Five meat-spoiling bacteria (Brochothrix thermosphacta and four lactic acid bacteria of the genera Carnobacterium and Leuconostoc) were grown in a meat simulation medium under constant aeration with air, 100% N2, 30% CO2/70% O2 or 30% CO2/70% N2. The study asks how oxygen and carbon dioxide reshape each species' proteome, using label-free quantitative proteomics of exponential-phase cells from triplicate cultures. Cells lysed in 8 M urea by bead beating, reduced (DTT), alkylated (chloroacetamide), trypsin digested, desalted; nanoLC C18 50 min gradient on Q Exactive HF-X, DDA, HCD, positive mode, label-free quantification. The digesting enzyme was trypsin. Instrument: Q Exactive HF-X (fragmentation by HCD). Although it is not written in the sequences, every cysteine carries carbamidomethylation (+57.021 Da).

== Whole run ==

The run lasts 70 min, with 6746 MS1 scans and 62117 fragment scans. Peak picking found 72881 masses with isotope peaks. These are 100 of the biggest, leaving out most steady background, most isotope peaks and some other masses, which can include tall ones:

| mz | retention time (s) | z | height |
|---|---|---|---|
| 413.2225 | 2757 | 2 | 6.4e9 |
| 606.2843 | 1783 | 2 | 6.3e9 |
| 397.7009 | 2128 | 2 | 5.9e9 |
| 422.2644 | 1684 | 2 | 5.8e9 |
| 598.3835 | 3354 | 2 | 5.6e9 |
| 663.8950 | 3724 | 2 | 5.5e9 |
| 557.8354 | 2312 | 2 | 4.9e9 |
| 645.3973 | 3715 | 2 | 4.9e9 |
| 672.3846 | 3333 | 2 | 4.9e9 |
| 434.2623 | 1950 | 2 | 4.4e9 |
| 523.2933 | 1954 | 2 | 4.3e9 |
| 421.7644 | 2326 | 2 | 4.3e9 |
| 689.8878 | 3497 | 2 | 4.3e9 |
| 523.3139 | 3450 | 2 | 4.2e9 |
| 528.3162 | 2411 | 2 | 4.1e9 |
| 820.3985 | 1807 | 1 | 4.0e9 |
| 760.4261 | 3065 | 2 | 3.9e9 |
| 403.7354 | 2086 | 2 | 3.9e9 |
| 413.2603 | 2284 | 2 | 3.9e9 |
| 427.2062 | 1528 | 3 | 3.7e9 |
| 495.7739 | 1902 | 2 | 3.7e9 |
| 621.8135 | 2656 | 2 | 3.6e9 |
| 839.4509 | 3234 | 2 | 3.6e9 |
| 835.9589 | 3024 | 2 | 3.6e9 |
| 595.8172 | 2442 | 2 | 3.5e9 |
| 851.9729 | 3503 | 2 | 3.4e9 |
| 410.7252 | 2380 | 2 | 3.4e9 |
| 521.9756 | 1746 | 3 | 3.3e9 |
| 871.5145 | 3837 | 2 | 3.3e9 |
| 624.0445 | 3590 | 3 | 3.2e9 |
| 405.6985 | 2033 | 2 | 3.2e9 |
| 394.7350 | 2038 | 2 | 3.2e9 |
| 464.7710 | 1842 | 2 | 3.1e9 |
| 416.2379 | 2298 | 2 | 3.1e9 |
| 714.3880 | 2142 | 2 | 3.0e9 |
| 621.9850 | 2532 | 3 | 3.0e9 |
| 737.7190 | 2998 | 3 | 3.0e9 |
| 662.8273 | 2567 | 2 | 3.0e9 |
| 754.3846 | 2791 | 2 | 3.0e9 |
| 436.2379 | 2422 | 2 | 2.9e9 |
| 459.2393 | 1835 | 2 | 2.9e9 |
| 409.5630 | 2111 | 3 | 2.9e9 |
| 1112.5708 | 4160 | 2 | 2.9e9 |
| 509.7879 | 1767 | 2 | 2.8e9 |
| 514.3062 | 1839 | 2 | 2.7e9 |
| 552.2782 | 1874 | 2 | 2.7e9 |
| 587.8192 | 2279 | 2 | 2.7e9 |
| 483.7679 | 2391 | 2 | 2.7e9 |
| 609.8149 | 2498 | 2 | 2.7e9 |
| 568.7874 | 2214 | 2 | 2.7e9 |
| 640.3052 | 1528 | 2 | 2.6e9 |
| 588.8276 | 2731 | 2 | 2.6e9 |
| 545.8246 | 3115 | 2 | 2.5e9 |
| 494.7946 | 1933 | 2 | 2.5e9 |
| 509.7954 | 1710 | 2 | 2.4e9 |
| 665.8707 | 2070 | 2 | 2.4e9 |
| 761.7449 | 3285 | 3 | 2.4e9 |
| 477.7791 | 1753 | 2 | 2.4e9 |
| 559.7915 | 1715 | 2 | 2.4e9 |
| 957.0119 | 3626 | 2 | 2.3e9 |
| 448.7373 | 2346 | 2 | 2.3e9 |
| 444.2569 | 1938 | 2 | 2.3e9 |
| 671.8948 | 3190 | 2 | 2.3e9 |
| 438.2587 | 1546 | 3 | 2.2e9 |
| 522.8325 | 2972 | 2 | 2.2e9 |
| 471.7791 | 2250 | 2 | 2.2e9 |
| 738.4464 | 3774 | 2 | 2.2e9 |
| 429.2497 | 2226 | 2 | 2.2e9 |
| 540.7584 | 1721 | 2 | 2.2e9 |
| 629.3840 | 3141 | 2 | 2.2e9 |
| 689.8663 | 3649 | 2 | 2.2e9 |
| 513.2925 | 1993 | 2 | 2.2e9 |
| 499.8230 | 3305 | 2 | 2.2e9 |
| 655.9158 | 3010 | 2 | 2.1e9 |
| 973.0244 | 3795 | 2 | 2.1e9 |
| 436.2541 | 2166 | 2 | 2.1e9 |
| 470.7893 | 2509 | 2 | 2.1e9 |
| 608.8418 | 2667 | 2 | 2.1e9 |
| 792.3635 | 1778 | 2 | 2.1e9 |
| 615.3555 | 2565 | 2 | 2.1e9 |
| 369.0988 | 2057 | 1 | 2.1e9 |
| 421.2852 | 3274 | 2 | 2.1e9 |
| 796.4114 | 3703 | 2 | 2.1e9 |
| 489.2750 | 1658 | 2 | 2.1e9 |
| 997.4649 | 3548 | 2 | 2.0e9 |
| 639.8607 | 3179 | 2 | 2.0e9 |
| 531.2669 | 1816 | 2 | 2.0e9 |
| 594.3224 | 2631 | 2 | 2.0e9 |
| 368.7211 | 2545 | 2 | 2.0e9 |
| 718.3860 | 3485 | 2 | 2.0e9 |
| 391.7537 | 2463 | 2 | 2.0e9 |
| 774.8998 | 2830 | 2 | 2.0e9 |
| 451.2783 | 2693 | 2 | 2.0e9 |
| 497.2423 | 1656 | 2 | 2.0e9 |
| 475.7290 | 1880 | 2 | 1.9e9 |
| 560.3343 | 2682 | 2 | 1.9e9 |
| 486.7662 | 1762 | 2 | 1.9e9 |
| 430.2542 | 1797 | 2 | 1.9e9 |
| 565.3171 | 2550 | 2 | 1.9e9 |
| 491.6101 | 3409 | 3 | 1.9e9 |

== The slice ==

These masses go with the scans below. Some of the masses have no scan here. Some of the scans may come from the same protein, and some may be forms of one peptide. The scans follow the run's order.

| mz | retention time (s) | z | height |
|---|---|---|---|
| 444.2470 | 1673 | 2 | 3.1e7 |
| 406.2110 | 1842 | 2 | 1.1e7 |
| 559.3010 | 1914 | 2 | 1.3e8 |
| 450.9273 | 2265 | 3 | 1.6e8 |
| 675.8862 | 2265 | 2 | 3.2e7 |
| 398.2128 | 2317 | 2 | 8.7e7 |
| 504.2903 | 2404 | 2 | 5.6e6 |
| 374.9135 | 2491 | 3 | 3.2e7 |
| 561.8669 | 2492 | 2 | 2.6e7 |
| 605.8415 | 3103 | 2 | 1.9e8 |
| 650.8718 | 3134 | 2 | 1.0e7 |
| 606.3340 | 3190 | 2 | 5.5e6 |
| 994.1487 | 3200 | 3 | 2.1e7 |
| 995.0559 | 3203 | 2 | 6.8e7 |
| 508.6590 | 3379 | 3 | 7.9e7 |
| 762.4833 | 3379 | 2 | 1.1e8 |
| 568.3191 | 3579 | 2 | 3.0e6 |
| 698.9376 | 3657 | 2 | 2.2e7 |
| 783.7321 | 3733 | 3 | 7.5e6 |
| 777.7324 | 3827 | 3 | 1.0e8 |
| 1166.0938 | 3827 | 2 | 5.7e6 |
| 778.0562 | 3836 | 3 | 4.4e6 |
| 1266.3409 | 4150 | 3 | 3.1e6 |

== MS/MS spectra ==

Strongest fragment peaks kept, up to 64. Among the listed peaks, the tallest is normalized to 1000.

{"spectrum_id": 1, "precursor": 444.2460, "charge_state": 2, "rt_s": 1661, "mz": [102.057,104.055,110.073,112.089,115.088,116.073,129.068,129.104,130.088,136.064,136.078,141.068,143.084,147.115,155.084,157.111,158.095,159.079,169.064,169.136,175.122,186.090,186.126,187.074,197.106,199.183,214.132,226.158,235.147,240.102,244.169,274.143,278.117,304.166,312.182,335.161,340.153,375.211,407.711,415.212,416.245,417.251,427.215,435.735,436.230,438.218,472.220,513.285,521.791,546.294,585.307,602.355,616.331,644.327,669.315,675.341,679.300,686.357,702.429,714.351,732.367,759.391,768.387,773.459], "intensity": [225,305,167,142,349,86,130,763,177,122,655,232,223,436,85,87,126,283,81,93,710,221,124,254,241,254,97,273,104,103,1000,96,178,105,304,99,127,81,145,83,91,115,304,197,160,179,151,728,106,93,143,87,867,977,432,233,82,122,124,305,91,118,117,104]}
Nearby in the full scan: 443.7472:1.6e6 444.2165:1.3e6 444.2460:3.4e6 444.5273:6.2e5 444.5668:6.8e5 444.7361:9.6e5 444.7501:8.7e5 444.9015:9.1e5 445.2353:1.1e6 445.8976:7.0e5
Annotation:
- 147.115: y1+
- 244.169: y2+
- 375.211: y3+
- 513.285: b4+
- 644.327: b5+
- 129.104: y1-H2O+
- 130.088: y1-NH3+
- 226.158: y2-H2O+
- 616.331: a5+
- 435.735: p-NH3++
- 102.057: imm(E)
- 104.055: imm(M)
- 112.089: imm(R-NH3)
ID: RELNMPK
Certainty: good

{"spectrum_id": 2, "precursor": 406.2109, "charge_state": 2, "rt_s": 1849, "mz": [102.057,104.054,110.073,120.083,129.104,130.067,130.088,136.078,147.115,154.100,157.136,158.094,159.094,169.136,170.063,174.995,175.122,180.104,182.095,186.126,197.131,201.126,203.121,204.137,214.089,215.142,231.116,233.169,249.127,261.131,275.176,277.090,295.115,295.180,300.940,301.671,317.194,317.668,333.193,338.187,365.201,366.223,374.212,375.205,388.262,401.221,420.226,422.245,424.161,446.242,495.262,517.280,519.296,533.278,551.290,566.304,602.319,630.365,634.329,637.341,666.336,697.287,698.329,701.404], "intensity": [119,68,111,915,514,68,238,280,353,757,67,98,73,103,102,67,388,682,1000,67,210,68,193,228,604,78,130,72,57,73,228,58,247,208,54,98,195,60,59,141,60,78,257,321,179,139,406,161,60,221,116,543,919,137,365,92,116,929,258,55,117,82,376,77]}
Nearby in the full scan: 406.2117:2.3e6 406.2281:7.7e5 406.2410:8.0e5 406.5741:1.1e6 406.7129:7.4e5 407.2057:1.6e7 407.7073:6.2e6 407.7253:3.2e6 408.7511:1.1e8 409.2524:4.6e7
Annotation:
- 147.115: y1+
- 204.137: y2+
- 275.176: y3+
- 422.245: y4+
- 551.290: y5+
- 698.329: y6+
- 261.131: b2+
- 129.104: y1-H2O+
- 130.088: y1-NH3+
- 186.126: y2-H2O+
- 533.278: y5-H2O+
- 634.329: y6-CH4SO+
- 197.131: b2-CH4SO+
- 374.212: p-CH4SO++
- 424.161: int(M(ox)EF)
- 102.057: imm(E)
- 104.054: imm(M)
- 120.083: imm(F)
ID: LM(ox)EFAGK
Certainty: firm
Likely interfering peptide: FM(ox)VSTGR/2 at m/z 407.21, with y1+ 175.122, b2+ 295.115, y3+ 333.193, y4+ 420.226, y5+ 519.296, y6+ 666.336

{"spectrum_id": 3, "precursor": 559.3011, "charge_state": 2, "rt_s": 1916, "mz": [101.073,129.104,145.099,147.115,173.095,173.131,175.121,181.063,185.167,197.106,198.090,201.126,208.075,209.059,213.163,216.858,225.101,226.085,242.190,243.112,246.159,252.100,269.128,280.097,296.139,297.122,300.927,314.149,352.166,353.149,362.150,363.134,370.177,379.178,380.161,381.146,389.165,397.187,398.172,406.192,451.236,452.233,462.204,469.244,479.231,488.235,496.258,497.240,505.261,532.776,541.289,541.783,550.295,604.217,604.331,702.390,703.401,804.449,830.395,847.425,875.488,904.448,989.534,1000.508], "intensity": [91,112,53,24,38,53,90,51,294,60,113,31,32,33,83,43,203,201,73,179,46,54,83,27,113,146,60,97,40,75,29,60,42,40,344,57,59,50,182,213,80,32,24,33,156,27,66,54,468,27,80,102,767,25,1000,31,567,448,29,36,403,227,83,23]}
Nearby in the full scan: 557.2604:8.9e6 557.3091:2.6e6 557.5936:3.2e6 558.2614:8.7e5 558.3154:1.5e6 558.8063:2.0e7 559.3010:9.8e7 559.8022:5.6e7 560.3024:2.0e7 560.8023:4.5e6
Annotation:
- 175.121: y1+
- 246.159: y2+
- 406.192: y3+
- 505.261: y4+
- 604.331: y5+
- 703.401: y6+
- 804.449: y7+
- 875.488: y8+
- 989.534: y9+
- 243.112: b2+
- 314.149: b3+
- 389.165: y3-NH3+
- 488.235: y4-NH3+
- 225.101: b2-H2O+
- 226.085: b2-NH3+
- 296.139: b3-H2O+
- 297.122: b3-NH3+
- 397.187: b4-H2O+
- 398.172: b4-NH3+
- 496.258: b5-H2O+
- 497.240: b5-NH3+
- 101.073: a1+
- 550.295: p-H2O++
- 145.099: int(AT-CO)
- 173.095: int(AT)
- 173.131: int(TV-CO)
- 201.126: int(TV)
ID: QNATVVVCAR
Certainty: firm

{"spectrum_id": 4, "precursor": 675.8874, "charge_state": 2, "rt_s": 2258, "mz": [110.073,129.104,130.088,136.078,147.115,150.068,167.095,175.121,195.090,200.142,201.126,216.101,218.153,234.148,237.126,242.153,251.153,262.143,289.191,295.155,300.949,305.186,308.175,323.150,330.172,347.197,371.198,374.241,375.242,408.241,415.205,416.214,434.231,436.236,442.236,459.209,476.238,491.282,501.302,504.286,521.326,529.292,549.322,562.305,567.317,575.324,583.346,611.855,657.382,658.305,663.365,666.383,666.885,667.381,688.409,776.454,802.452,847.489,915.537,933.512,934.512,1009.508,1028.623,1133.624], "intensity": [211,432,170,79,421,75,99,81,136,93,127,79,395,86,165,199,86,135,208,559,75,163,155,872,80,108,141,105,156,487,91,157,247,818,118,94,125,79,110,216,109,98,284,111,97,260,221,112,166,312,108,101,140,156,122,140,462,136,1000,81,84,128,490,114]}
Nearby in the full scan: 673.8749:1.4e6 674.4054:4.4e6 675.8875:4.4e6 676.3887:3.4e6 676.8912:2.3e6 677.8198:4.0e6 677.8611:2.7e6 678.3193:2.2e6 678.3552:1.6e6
Annotation:
- 147.115: y1+
- 218.153: y2+
- 289.191: y3+
- 504.286: y5+
- 575.324: y6+
- 688.409: y7+
- 802.452: y8+
- 915.537: y9+
- 1028.623: y10+
- 583.346: y11++
- 611.855: y12++
- 323.150: b4+
- 436.236: b5+
- 549.322: b6+
- 663.365: b7+
- 776.454: b8+
- 847.489: b9+
- 1133.624: b12+
- 567.317: b12++
- 129.104: y1-H2O+
- 130.088: y1-NH3+
- 200.142: y2-H2O+
- 201.126: y2-NH3+
- 295.155: a4+
- 408.241: a5+
- 521.326: a6+
- 666.885: p-H2O++
- 167.095: int(GH-CO)
- 195.090: int(GH)
- 216.101: int(SQ)
- 251.153: int(HI)
- 308.175: int(GHI)
- 110.073: imm(H)
- 667.381: p-H2O++ isotope
ID: GAGHIINIASQAAK
Certainty: firm

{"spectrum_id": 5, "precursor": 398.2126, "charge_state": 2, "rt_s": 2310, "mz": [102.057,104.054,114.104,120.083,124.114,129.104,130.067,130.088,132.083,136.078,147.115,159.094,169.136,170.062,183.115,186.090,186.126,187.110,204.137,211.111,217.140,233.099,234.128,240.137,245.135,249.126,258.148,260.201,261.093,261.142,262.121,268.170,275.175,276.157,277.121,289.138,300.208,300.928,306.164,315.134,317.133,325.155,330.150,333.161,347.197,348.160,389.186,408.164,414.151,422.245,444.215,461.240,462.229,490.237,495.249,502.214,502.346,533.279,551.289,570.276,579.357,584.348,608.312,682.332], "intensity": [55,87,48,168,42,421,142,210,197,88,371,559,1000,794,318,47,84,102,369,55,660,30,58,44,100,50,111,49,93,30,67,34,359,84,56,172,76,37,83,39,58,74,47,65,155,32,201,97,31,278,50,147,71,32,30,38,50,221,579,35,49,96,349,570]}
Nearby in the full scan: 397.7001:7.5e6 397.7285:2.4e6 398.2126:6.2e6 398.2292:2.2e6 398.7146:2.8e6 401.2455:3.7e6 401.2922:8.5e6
Against scan 2, this peptide measures about 16.00 Da lighter. The peaks in common include that scan's y1+, y2+, y3+, y4+ and y5+. Moved by the same mass: scan 2's b2+ to 245.135, y6+ to 682.332.
Annotation:
- 147.115: y1+
- 204.137: y2+
- 275.175: y3+
- 422.245: y4+
- 551.289: y5+
- 682.332: y6+
- 245.135: b2+
- 129.104: y1-H2O+
- 130.088: y1-NH3+
- 186.126: y2-H2O+
- 187.110: y2-NH3+
- 258.148: y3-NH3+
- 533.279: y5-H2O+
- 217.140: a2+
- 330.150: int(EFA-H2O)
- 348.160: int(EFA)
- 408.164: int(MEF)
- 102.057: imm(E)
- 104.054: imm(M)
- 120.083: imm(F)
ID: LMEFAGK
Certainty: firm

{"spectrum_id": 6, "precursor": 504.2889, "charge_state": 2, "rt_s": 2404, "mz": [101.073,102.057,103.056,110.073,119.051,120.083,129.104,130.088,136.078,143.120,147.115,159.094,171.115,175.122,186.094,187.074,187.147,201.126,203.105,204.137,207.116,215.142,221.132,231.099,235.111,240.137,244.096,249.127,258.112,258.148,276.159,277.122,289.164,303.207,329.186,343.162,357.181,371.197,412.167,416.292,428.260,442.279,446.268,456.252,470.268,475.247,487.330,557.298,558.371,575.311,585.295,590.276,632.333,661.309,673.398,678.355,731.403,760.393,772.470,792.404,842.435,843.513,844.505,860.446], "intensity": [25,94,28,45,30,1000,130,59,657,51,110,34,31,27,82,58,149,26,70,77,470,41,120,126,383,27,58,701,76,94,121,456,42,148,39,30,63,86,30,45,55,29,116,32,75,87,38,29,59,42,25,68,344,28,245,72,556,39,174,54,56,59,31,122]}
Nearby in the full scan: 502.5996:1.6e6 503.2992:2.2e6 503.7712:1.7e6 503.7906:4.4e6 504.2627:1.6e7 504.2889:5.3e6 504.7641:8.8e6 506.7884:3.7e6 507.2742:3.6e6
Annotation:
- 147.115: y1+
- 731.403: y7+
- 844.505: y8+
- 632.333: b6+
- 130.088: y1-NH3+
- 258.148: y2-NH3+
- 136.078: imm(Y)
ID: YLVANATQK
Certainty: good

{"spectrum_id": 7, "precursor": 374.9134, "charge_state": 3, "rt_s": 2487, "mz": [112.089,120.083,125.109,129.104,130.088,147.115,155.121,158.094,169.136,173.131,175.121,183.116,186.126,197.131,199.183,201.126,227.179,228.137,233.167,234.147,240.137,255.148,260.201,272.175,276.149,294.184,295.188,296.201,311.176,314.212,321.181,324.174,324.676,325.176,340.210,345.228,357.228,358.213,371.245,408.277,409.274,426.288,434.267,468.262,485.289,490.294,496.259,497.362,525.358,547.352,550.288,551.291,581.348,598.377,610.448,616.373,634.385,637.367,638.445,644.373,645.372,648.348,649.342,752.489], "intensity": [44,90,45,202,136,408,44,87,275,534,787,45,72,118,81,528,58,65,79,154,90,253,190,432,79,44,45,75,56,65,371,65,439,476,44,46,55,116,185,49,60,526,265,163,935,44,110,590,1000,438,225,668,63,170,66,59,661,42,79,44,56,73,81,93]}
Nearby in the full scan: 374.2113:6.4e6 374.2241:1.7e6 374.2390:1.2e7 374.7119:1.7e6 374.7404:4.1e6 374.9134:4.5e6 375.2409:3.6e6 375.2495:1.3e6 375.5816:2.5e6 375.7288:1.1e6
Annotation:
- 175.121: y1+
- 272.175: y2+
- 371.245: y3+
- 186.126: y3++
- 485.289: y4+
- 598.377: y5+
- 426.288: b4+
- 525.358: b5+
- 638.445: b6+
- 752.489: b7+
- 158.094: y1-NH3+
- 255.148: y2-NH3+
- 468.262: y4-NH3+
- 581.348: y5-NH3+
- 408.277: b4-H2O+
- 497.362: a5+
- 610.448: a6+
- 311.176: int(NVP)
- 112.089: imm(R-NH3)
ID: RIVGVINVPR
Certainty: firm
Likely interfering peptide: LSLLSSK/2 at m/z 374.24, with y1+ 147.115, b2+ 201.126, y2+ 234.147, b3+ 314.212, y3+ 321.181, y4+ 434.267, y5+ 547.352, y6+ 634.385

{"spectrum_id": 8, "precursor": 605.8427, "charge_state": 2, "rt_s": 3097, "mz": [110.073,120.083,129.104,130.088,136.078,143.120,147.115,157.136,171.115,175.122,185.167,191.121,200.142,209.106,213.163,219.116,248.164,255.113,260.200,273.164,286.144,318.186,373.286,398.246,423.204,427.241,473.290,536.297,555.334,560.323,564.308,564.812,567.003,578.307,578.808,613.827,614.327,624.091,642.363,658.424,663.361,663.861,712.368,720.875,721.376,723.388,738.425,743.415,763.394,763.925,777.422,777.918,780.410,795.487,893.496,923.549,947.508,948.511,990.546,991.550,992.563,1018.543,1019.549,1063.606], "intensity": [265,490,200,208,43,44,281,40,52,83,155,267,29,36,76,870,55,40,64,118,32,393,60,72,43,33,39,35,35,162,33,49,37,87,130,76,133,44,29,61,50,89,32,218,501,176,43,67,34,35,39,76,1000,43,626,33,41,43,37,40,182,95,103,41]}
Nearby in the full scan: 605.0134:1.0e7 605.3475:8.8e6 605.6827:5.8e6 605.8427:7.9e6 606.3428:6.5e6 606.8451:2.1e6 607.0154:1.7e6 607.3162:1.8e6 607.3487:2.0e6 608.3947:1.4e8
Annotation:
- 175.122: y1+
- 473.290: y4+
- 560.323: y5+
- 723.388: y6+
- 780.410: y7+
- 893.496: y8+
- 992.563: y9+
- 1063.606: y10+
- 219.116: b2+
- 318.186: b3+
- 1018.543: b10-H2O+
- 191.121: a2+
- 143.120: int(AV-CO)
- 171.115: int(AV)
- 185.167: int(VL-CO)
- 213.163: int(VL)
- 120.083: imm(F)
- 136.078: imm(Y)
- 1019.549: b10-H2O+ isotope
ID: FAVLGYSNALR
Certainty: firm
Likely interfering peptide: DRVLASTFGAHAVDLLK/3 at m/z 605.01, with y1+ 147.115, y2+ 260.200, y3+ 373.286, b5+ 555.334, b6+ 642.363, y6+ 658.424, b7+ 743.415, y7+ 795.487, y9+ 923.549, b9+ 947.508

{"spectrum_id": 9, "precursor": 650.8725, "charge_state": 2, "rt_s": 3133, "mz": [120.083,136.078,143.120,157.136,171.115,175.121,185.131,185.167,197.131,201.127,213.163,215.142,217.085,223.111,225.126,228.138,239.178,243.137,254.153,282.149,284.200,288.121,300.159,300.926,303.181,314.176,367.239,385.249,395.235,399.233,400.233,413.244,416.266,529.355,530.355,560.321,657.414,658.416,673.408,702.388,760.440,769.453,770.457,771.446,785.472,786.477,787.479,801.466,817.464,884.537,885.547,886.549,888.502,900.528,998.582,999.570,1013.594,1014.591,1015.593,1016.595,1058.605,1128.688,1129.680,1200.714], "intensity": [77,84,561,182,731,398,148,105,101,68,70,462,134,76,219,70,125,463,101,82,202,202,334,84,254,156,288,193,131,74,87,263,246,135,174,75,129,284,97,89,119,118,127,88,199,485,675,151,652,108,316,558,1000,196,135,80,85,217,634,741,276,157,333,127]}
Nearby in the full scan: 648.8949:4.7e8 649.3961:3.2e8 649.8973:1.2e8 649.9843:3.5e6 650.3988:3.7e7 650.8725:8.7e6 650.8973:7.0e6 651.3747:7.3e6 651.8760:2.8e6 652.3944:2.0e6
Annotation:
- 175.121: y1+
- 560.321: y5+
- 673.408: y6+
- 760.440: y7+
- 817.464: y8+
- 888.502: y9+
- 1058.605: y11+
- 243.137: b2+
- 300.159: b3+
- 413.244: b4+
- 400.233: y8-H2O++
- 225.126: b2-H2O+
- 282.149: b3-H2O+
- 395.235: b4-H2O+
- 215.142: a2+
- 385.249: a4+
- 284.200: int(LGI)
ID: ELGIAGSLNSLAR
Certainty: firm

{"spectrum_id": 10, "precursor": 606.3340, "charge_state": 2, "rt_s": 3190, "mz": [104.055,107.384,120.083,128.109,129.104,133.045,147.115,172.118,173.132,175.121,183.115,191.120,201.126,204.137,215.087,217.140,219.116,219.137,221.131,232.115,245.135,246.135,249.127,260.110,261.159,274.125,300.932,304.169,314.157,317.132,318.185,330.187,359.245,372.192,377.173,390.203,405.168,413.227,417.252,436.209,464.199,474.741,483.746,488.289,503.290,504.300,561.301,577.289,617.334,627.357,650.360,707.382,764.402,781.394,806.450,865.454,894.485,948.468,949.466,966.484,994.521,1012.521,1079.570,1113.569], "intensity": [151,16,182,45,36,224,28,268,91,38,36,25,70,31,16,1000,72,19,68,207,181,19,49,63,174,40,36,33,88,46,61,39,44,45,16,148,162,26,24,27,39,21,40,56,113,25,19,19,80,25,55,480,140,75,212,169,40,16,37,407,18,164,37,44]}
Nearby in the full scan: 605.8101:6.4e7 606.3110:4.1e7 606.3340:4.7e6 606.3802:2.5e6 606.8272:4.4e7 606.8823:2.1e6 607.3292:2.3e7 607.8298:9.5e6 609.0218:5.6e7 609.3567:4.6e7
Compared with scan 8, the neutral mass is about 0.98 Da heavier. Shared peaks include scan 8's b2+, b3+ and y1+. Moved by the same mass: that scan's y5+ to 561.301, y7+ to 781.394, y8+ to 894.485.
Annotation:
- 175.121: y1+
- 359.245: y3+
- 561.301: y5+
- 781.394: y7+
- 894.485: y8+
- 219.116: b2+
- 318.185: b3+
- 488.289: b5+
- 191.120: a2+
- 120.083: imm(F)
ID: FAVLGYSN(deam)ALR
Certainty: fair

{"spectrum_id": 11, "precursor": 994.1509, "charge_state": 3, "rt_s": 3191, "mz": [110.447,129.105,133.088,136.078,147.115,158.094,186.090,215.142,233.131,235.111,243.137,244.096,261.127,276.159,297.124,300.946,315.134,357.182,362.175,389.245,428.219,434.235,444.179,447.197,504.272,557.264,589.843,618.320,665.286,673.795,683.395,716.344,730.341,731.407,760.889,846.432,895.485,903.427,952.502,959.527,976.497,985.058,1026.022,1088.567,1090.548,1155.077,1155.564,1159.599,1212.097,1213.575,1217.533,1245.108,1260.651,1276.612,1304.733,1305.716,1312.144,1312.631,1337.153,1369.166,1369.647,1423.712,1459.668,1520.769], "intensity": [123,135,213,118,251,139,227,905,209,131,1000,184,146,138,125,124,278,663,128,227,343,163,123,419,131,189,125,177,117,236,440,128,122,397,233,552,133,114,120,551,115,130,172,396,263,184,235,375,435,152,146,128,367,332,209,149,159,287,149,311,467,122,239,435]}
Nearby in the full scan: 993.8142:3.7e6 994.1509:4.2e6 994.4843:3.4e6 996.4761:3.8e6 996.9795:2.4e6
Annotation: none made
ID: no reliable match

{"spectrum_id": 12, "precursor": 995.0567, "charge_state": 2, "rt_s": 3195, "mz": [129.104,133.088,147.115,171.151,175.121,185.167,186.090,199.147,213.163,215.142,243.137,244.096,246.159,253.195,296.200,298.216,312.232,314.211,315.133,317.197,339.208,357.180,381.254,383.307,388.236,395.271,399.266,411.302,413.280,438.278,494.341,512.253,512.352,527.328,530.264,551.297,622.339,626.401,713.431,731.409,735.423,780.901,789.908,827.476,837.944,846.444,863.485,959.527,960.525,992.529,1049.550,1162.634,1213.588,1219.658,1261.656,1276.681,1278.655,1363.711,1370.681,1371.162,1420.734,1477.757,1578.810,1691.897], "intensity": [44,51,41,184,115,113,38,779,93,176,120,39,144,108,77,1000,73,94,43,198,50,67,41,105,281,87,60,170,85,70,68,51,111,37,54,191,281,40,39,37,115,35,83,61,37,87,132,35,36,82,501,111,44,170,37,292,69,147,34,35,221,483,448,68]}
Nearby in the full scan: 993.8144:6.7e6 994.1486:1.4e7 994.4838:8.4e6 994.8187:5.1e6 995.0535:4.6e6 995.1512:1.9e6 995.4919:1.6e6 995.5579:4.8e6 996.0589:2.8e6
Annotation:
- 175.121: y1+
- 246.159: y2+
- 317.197: y3+
- 388.236: y4+
- 551.297: y5+
- 622.339: y6+
- 735.423: y7+
- 863.485: y8+
- 992.529: y9+
- 1049.550: y10+
- 1162.634: y11+
- 1219.658: y12+
- 1276.681: y13+
- 1363.711: y14+
- 1420.734: y15+
- 1477.757: y16+
- 1578.810: y17+
- 789.908: y17++
- 1691.897: y18+
- 846.444: y18++
- 199.147: b2+
- 298.216: b3+
- 411.302: b4+
- 512.352: b5+
- 626.401: b7+
- 713.431: b8+
- 827.476: b10+
- 780.901: y17-H2O++
- 837.944: y18-NH3++
- 494.341: b5-H2O+
- 171.151: a2+
- 383.307: a4+
- 185.167: int(VI-CO)
- 213.163: int(VI)
- 215.142: int(IT)
- 296.200: int(VIT-H2O)
- 312.232: int(VVI)
- 314.211: int(VIT)
- 315.133: int(GEQ)
- 357.180: int(GLGE)
- 413.280: int(VVIT)
ID: VVVITGGSGGLGEQIAYAAAR
Certainty: firm

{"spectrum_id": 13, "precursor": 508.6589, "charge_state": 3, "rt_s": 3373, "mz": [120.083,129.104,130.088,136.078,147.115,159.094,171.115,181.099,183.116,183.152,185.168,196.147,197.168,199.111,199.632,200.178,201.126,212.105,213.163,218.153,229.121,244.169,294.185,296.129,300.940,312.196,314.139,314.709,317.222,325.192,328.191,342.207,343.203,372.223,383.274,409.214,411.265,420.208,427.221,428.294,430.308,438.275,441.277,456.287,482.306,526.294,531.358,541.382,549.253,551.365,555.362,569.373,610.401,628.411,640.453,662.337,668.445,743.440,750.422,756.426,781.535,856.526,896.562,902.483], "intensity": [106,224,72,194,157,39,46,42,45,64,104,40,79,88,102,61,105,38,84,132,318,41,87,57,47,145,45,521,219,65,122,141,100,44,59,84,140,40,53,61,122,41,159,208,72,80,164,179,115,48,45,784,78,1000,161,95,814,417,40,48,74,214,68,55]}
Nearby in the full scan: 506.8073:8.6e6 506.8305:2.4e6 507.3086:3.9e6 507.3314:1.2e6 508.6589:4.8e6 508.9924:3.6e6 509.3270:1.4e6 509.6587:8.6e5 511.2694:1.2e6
Annotation:
- 147.115: y1+
- 218.153: y2+
- 317.222: y3+
- 430.308: y4+
- 531.358: y5+
- 628.411: y6+
- 314.709: y6++
- 743.440: y7+
- 372.223: y7++
- 856.526: y8+
- 343.203: b3+
- 456.287: b4+
- 569.373: b5+
- 668.445: b6+
- 781.535: b7+
- 896.562: b8+
- 129.104: y1-H2O+
- 130.088: y1-NH3+
- 201.126: y2-NH3+
- 610.401: y6-H2O+
- 325.192: b3-H2O+
- 438.275: b4-H2O+
- 551.365: b5-H2O+
- 200.178: a2+
- 428.294: a4+
- 541.382: a5+
- 640.453: a6+
- 171.115: int(VA)
- 181.099: int(PT-H2O)
- 185.168: int(LV-CO)
- 199.111: int(PT)
- 213.163: int(LV)
- 229.121: int(DL)
- 294.185: int(PTI-H2O)
- 296.129: int(DPT-H2O)
- 312.196: int(PTI)
- 314.139: int(DPT)
- 328.191: int(VDL)
- 342.207: int(DLL)
- 411.265: int(PTIV)
- 441.277: int(VDLL)
- 482.306: int(PTIVA)
ID: KVDLLVLDPTIVAK
Certainty: firm
Likely interfering peptide: GELHLSILIENMR/3 at m/z 508.95, with y3+ 420.208, y4+ 549.253, y5+ 662.337, b7+ 750.422

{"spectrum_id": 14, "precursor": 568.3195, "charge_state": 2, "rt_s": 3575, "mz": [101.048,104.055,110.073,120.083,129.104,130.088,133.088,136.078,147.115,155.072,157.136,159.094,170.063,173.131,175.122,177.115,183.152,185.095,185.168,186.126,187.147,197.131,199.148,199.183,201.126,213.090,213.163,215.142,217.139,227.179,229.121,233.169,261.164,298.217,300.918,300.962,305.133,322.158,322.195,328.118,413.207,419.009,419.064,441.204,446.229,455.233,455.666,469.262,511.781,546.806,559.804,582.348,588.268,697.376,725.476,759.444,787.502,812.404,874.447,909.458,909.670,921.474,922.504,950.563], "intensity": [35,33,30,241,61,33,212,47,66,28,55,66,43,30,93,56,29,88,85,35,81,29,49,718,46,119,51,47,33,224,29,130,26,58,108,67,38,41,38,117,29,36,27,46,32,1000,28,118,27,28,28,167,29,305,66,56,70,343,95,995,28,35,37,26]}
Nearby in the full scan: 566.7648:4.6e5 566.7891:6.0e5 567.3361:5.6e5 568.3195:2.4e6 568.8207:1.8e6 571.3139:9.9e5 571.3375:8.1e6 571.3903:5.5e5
Annotation:
- 175.122: y1+
- 322.195: y2+
- 469.262: y3+
- 582.348: y4+
- 697.376: y5+
- 812.404: y6+
- 909.458: y7+
- 455.233: y7++
- 227.179: b2+
- 446.229: y7-H2O++
- 199.183: a2+
- 559.804: p-NH3++
- 185.095: int(PD-CO)
- 201.126: int(DL-CO)
- 213.090: int(PD)
- 229.121: int(DL)
- 233.169: int(LF-CO)
- 261.164: int(LF)
- 328.118: int(PDD)
- 441.204: int(LPDD)
- 120.083: imm(F)
ID: ILPDDLFFR
Certainty: firm

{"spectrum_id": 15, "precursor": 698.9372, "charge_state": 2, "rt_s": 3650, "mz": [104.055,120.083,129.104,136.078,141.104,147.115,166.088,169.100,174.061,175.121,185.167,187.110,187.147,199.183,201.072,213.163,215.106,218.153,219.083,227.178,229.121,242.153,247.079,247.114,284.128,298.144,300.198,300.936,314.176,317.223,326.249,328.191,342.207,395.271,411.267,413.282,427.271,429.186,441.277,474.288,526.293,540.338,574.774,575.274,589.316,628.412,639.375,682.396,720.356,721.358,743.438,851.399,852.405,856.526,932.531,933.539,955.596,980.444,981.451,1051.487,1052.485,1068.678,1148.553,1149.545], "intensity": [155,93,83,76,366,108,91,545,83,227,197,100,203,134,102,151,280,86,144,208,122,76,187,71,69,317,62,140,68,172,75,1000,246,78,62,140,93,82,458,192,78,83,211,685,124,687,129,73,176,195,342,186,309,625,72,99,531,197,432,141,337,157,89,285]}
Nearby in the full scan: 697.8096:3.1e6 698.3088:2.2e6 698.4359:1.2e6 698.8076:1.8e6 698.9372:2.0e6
Annotation:
- 147.115: y1+
- 218.153: y2+
- 317.223: y3+
- 628.412: y6+
- 743.438: y7+
- 856.526: y8+
- 955.596: y9+
- 1068.678: y10+
- 215.106: b2+
- 328.191: b3+
- 441.277: b4+
- 129.104: y1-H2O+
- 413.282: y4-NH3+
- 187.110: a2+
- 300.198: a3+
- 326.249: int(LLV)
- 342.207: int(DLL)
- 411.267: int(PTIV)
ID: VDLLVLDPTIVAK via the M+1 peak
Certainty: firm

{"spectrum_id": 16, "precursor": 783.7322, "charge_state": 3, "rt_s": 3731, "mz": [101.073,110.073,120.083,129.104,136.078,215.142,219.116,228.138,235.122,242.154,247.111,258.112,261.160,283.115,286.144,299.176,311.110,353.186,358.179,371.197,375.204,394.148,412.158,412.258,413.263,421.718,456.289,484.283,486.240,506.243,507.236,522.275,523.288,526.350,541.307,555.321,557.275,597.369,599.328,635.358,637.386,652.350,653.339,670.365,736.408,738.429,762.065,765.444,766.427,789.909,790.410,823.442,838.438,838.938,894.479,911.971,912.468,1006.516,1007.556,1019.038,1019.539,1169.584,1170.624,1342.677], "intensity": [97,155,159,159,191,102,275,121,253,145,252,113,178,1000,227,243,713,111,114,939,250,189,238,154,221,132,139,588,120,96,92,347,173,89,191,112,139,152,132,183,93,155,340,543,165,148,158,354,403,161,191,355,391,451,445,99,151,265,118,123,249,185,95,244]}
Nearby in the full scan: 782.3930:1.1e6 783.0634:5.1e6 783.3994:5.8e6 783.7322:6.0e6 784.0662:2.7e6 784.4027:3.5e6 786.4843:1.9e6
Annotation:
- 261.160: y2+
- 375.204: y3+
- 522.275: y4+
- 635.358: y5+
- 736.408: y6+
- 823.442: y7+
- 894.479: y8+
- 1007.556: y9+
- 1170.624: y10+
- 1342.677: y12+
- 789.909: y14++
- 838.438: y15++
- 911.971: y16++
- 1019.038: y18++
- 311.110: b2+
- 412.158: b3+
- 129.104: y1-H2O+
- 358.179: y3-NH3+
- 247.111: b2-CH4SO+
- 394.148: b3-H2O+
- 507.236: b4-H2O+
- 283.115: a2+
- 506.243: int(PHVGD)
- 110.073: imm(H)
- 120.083: imm(F)
- 136.078: imm(Y)
- 790.410: y14++ isotope
- 838.938: y15++ isotope
- 912.468: y16++ isotope
- 1019.539: y18++ isotope
ID: M(ox)YTLFPHVGDYLASTLFNNK via the M+2 peak
Certainty: firm

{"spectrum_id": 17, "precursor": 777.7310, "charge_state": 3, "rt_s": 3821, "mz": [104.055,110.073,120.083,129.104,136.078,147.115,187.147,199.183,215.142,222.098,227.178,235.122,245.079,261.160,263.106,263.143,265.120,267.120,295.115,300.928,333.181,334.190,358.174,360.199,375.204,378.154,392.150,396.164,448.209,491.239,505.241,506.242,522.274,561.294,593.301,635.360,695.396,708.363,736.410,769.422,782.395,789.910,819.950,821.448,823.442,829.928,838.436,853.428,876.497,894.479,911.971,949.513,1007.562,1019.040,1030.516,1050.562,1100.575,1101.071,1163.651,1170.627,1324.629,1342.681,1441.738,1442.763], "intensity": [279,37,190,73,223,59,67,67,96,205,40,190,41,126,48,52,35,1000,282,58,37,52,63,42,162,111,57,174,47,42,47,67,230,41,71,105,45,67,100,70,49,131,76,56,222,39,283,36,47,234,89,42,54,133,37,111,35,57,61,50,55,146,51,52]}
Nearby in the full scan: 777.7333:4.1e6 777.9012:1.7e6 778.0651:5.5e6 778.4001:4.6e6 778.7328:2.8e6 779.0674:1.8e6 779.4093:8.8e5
Annotation:
- 147.115: y1+
- 261.160: y2+
- 375.204: y3+
- 522.274: y4+
- 635.360: y5+
- 736.410: y6+
- 823.442: y7+
- 894.479: y8+
- 1007.562: y9+
- 1170.627: y10+
- 1342.681: y12+
- 1441.738: y13+
- 789.910: y14++
- 838.436: y15++
- 911.971: y16++
- 1019.040: y18++
- 1100.575: y19++
- 295.115: b2+
- 396.164: b3+
- 1324.629: b11+
- 129.104: y1-H2O+
- 358.174: y3-NH3+
- 360.199: y6-NH3++
- 829.928: y15-NH3++
- 378.154: b3-H2O+
- 491.239: b4-H2O+
- 267.120: a2+
- 187.147: int(TL-CO)
- 215.142: int(TL)
- 235.122: int(PH)
- 265.120: int(YT)
- 334.190: int(PHV)
- 506.242: int(PHVGD)
- 104.055: imm(M)
- 110.073: imm(H)
- 120.083: imm(F)
- 136.078: imm(Y)
- 1101.071: y19++ isotope
ID: MYTLFPHVGDYLASTLFNNK
Certainty: firm

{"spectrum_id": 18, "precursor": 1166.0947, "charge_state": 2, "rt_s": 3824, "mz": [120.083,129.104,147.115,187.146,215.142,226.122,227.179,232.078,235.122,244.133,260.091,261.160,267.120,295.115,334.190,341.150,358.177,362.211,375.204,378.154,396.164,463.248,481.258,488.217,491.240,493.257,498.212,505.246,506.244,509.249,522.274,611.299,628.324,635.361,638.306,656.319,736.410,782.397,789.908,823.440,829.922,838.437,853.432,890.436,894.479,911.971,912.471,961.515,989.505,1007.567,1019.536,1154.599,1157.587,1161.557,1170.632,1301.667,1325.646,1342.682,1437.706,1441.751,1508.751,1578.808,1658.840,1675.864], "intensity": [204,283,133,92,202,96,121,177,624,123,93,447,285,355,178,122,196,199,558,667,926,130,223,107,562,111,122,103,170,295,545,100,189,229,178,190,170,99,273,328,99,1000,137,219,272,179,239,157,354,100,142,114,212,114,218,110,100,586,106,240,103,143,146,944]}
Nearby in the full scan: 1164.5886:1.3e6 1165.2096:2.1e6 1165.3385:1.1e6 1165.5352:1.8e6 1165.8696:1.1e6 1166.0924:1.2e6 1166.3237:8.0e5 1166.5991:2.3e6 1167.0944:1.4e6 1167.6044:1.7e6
Same neutral mass as scan 17, in a different charge state and at about the same time. Recurring here: scan 17's y8+, y9+, y10+, y12+, y13+, y14++, y15++ and y16++.
Annotation:
- 147.115: y1+
- 261.160: y2+
- 375.204: y3+
- 522.274: y4+
- 635.361: y5+
- 736.410: y6+
- 823.440: y7+
- 894.479: y8+
- 1007.567: y9+
- 1170.632: y10+
- 1342.682: y12+
- 1441.751: y13+
- 1578.808: y14+
- 789.908: y14++
- 1675.864: y15+
- 838.437: y15++
- 911.971: y16++
- 295.115: b2+
- 396.164: b3+
- 509.249: b4+
- 656.319: b5+
- 890.436: b7+
- 989.505: b8+
- 1161.557: b10+
- 1437.706: b12+
- 1508.751: b13+
- 129.104: y1-H2O+
- 244.133: y2-NH3+
- 358.177: y3-NH3+
- 505.246: y4-NH3+
- 1325.646: y12-NH3+
- 1658.840: y15-NH3+
- 829.922: y15-NH3++
- 378.154: b3-H2O+
- 491.240: b4-H2O+
- 638.306: b5-H2O+
- 267.120: a2+
- 481.258: a4+
- 628.324: a5+
- 961.515: a8+
- 1157.587: p-NH3++
- 187.146: int(TL-CO)
- 215.142: int(TL)
- 235.122: int(PH)
- 334.190: int(PHV)
- 362.211: int(TLF)
- 506.244: int(PHVGD)
- 120.083: imm(F)
- 912.471: y16++ isotope
ID: MYTLFPHVGDYLASTLFNNK
Certainty: firm

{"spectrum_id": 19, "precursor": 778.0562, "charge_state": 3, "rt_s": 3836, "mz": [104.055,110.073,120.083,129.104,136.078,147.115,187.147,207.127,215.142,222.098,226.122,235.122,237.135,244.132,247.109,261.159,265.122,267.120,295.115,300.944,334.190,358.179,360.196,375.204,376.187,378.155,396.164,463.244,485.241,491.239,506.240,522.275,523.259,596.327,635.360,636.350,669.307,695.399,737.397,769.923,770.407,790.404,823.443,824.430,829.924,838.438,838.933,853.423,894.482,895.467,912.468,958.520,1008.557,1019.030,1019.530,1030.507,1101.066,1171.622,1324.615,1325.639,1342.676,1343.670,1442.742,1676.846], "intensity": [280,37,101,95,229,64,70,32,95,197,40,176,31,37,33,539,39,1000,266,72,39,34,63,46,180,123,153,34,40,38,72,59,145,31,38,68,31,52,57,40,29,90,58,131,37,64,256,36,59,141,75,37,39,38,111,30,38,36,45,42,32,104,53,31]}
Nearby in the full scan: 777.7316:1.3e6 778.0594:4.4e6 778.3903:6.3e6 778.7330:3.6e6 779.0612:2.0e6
Compared with scan 18, this peptide measures about 0.97 Da heavier. Recurring here: scan 18's b2+, b3+, y1+ and y2+. Shifted by that mass: that scan's y4+ to 523.259, y6+ to 737.397, y7+ to 824.430, y8+ to 895.467, y9+ to 1008.557.
Annotation:
- 147.115: y1+
- 261.159: y2+
- 376.187: y3+
- 523.259: y4+
- 636.350: y5+
- 737.397: y6+
- 824.430: y7+
- 895.467: y8+
- 1008.557: y9+
- 1171.622: y10+
- 1343.670: y12+
- 1442.742: y13+
- 790.404: y14++
- 1676.846: y15+
- 838.933: y15++
- 912.468: y16++
- 1019.530: y18++
- 1101.066: y19++
- 295.115: b2+
- 396.164: b3+
- 1324.615: b11+
- 129.104: y1-H2O+
- 244.132: y2-NH3+
- 358.179: y3-H2O+
- 506.240: y4-NH3+
- 360.196: y6-H2O++
- 1325.639: y12-H2O+
- 829.924: y15-H2O++
- 378.155: b3-H2O+
- 491.239: b4-H2O+
- 267.120: a2+
- 187.147: int(TL-CO)
- 207.127: int(PH-CO)
- 215.142: int(TL)
- 235.122: int(PH)
- 247.109: int(YT-H2O)
- 265.122: int(YT)
- 334.190: int(PHV)
- 669.307: int(PHVGDY)
- 104.055: imm(M)
- 110.073: imm(H)
- 120.083: imm(F)
- 136.078: imm(Y)
ID: MYTLFPHVGDYLASTLFN(deam)NK
Certainty: good
Lower-ranked matches: MYTLFPHVGDYLASTLFNN(deam)K (speculative)
Positional isomers that this scan does not fully resolve.

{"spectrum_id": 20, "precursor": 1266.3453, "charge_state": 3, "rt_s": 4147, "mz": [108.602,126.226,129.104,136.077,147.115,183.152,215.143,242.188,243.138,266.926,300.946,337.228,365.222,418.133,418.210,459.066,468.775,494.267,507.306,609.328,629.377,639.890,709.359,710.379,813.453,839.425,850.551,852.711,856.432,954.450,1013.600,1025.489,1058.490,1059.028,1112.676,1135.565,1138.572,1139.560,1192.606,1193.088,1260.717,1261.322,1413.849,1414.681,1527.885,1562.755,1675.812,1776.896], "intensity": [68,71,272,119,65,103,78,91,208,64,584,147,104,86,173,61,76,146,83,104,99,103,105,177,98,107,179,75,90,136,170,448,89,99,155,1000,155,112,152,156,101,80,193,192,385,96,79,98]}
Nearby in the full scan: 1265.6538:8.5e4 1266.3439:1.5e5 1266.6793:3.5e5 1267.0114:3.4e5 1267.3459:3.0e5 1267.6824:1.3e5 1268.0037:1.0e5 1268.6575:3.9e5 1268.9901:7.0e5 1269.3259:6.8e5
Annotation:
- 147.115: y1+
- 609.328: y5+
- 710.379: y6+
- 839.425: y7+
- 954.450: y8+
- 1025.489: y9+
- 1138.572: y10+
- 1414.681: y12+
- 1675.812: y14+
- 1058.490: y18++
- 1135.565: y20++
- 243.138: b2+
- 850.551: b8+
- 1013.600: b9+
- 507.306: b9++
- 1112.676: b10+
- 1413.849: b13+
- 1527.885: b14+
- 129.104: y1-H2O+
- 242.188: y2-H2O+
- 215.143: a2+
- 365.222: int(PGPI)
- 494.267: int(PGPIE)
- 136.077: imm(Y)
ID: LELKPLGVYVTTVNPGPIETNFFEIADETGEYLK
Certainty: good

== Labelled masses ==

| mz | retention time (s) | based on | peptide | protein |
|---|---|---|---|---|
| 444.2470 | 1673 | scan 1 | RELNMPK | Short-chain dehydrogenase (A0A2R7ZZL5) |
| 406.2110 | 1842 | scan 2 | LM(ox)EFAGK | Short-chain dehydrogenase (A0A2R7ZZL5) |
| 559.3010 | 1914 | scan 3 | QNATVVVCAR | Short-chain dehydrogenase (A0A2R7ZZL5) |
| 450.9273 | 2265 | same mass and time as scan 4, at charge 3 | GAGHIINIASQAAK | Short-chain dehydrogenase (A0A2R7ZZL5) |
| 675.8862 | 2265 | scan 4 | GAGHIINIASQAAK | Short-chain dehydrogenase (A0A2R7ZZL5) |
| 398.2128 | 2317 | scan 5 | LMEFAGK | Short-chain dehydrogenase (A0A2R7ZZL5) |
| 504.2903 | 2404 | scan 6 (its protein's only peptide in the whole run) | YLVANATQK | C40 family peptidase (A0AB35G0Z2) (rests on one peptide) |
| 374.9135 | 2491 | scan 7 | RIVGVINVPR | Short-chain dehydrogenase (A0A2R7ZZL5) |
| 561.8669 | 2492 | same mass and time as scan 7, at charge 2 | RIVGVINVPR | Short-chain dehydrogenase (A0A2R7ZZL5) |
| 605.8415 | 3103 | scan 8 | FAVLGYSNALR | Short-chain dehydrogenase (A0A2R7ZZL5) |
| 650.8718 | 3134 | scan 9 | ELGIAGSLNSLAR | MFS transporter (A0A7Z8CWU3) |
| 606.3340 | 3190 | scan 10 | FAVLGYSN(deam)ALR (uncertain) | Short-chain dehydrogenase (A0A2R7ZZL5), if the peptide is right |
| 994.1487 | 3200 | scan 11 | no label | - |
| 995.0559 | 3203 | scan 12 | VVVITGGSGGLGEQIAYAAAR | Short-chain dehydrogenase (A0A2R7ZZL5) |
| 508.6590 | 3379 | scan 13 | KVDLLVLDPTIVAK | Short-chain dehydrogenase (A0A2R7ZZL5) |
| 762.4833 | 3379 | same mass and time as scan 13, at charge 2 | KVDLLVLDPTIVAK | Short-chain dehydrogenase (A0A2R7ZZL5) |
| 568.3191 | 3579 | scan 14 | ILPDDLFFR | MFS transporter (A0A7Z8CWU3) |
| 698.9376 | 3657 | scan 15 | VDLLVLDPTIVAK via the M+1 peak | Short-chain dehydrogenase (A0A2R7ZZL5) |
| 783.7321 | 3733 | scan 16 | M(ox)YTLFPHVGDYLASTLFNNK via the M+2 peak | Short-chain dehydrogenase (A0A2R7ZZL5) |
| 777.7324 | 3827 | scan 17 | MYTLFPHVGDYLASTLFNNK | Short-chain dehydrogenase (A0A2R7ZZL5) |
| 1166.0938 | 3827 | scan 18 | MYTLFPHVGDYLASTLFNNK | Short-chain dehydrogenase (A0A2R7ZZL5) |
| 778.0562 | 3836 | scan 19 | MYTLFPHVGDYLASTLFN(deam)NK (site uncertain) | Short-chain dehydrogenase (A0A2R7ZZL5) |
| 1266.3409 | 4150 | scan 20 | LELKPLGVYVTTVNPGPIETNFFEIADETGEYLK | Short-chain dehydrogenase (A0A2R7ZZL5) |

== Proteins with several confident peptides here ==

- Scans 1, 2, 3, 4, 5, 7, 8, 12, 13, 15, 16, 17, 18, 19 and 20: 11 peptides of Short-chain dehydrogenase (CKN69_07555, A0A2R7ZZL5). These scans cover residues 12-42, 138-151 and 165-267 of its 267 residues. Scan 10 may belong here too.
- Scans 9 and 14: 2 peptides of MFS transporter (CKN69_13130, A0A7Z8CWU3). These scans cover residues 194-202 and 397-409 of its 481 residues.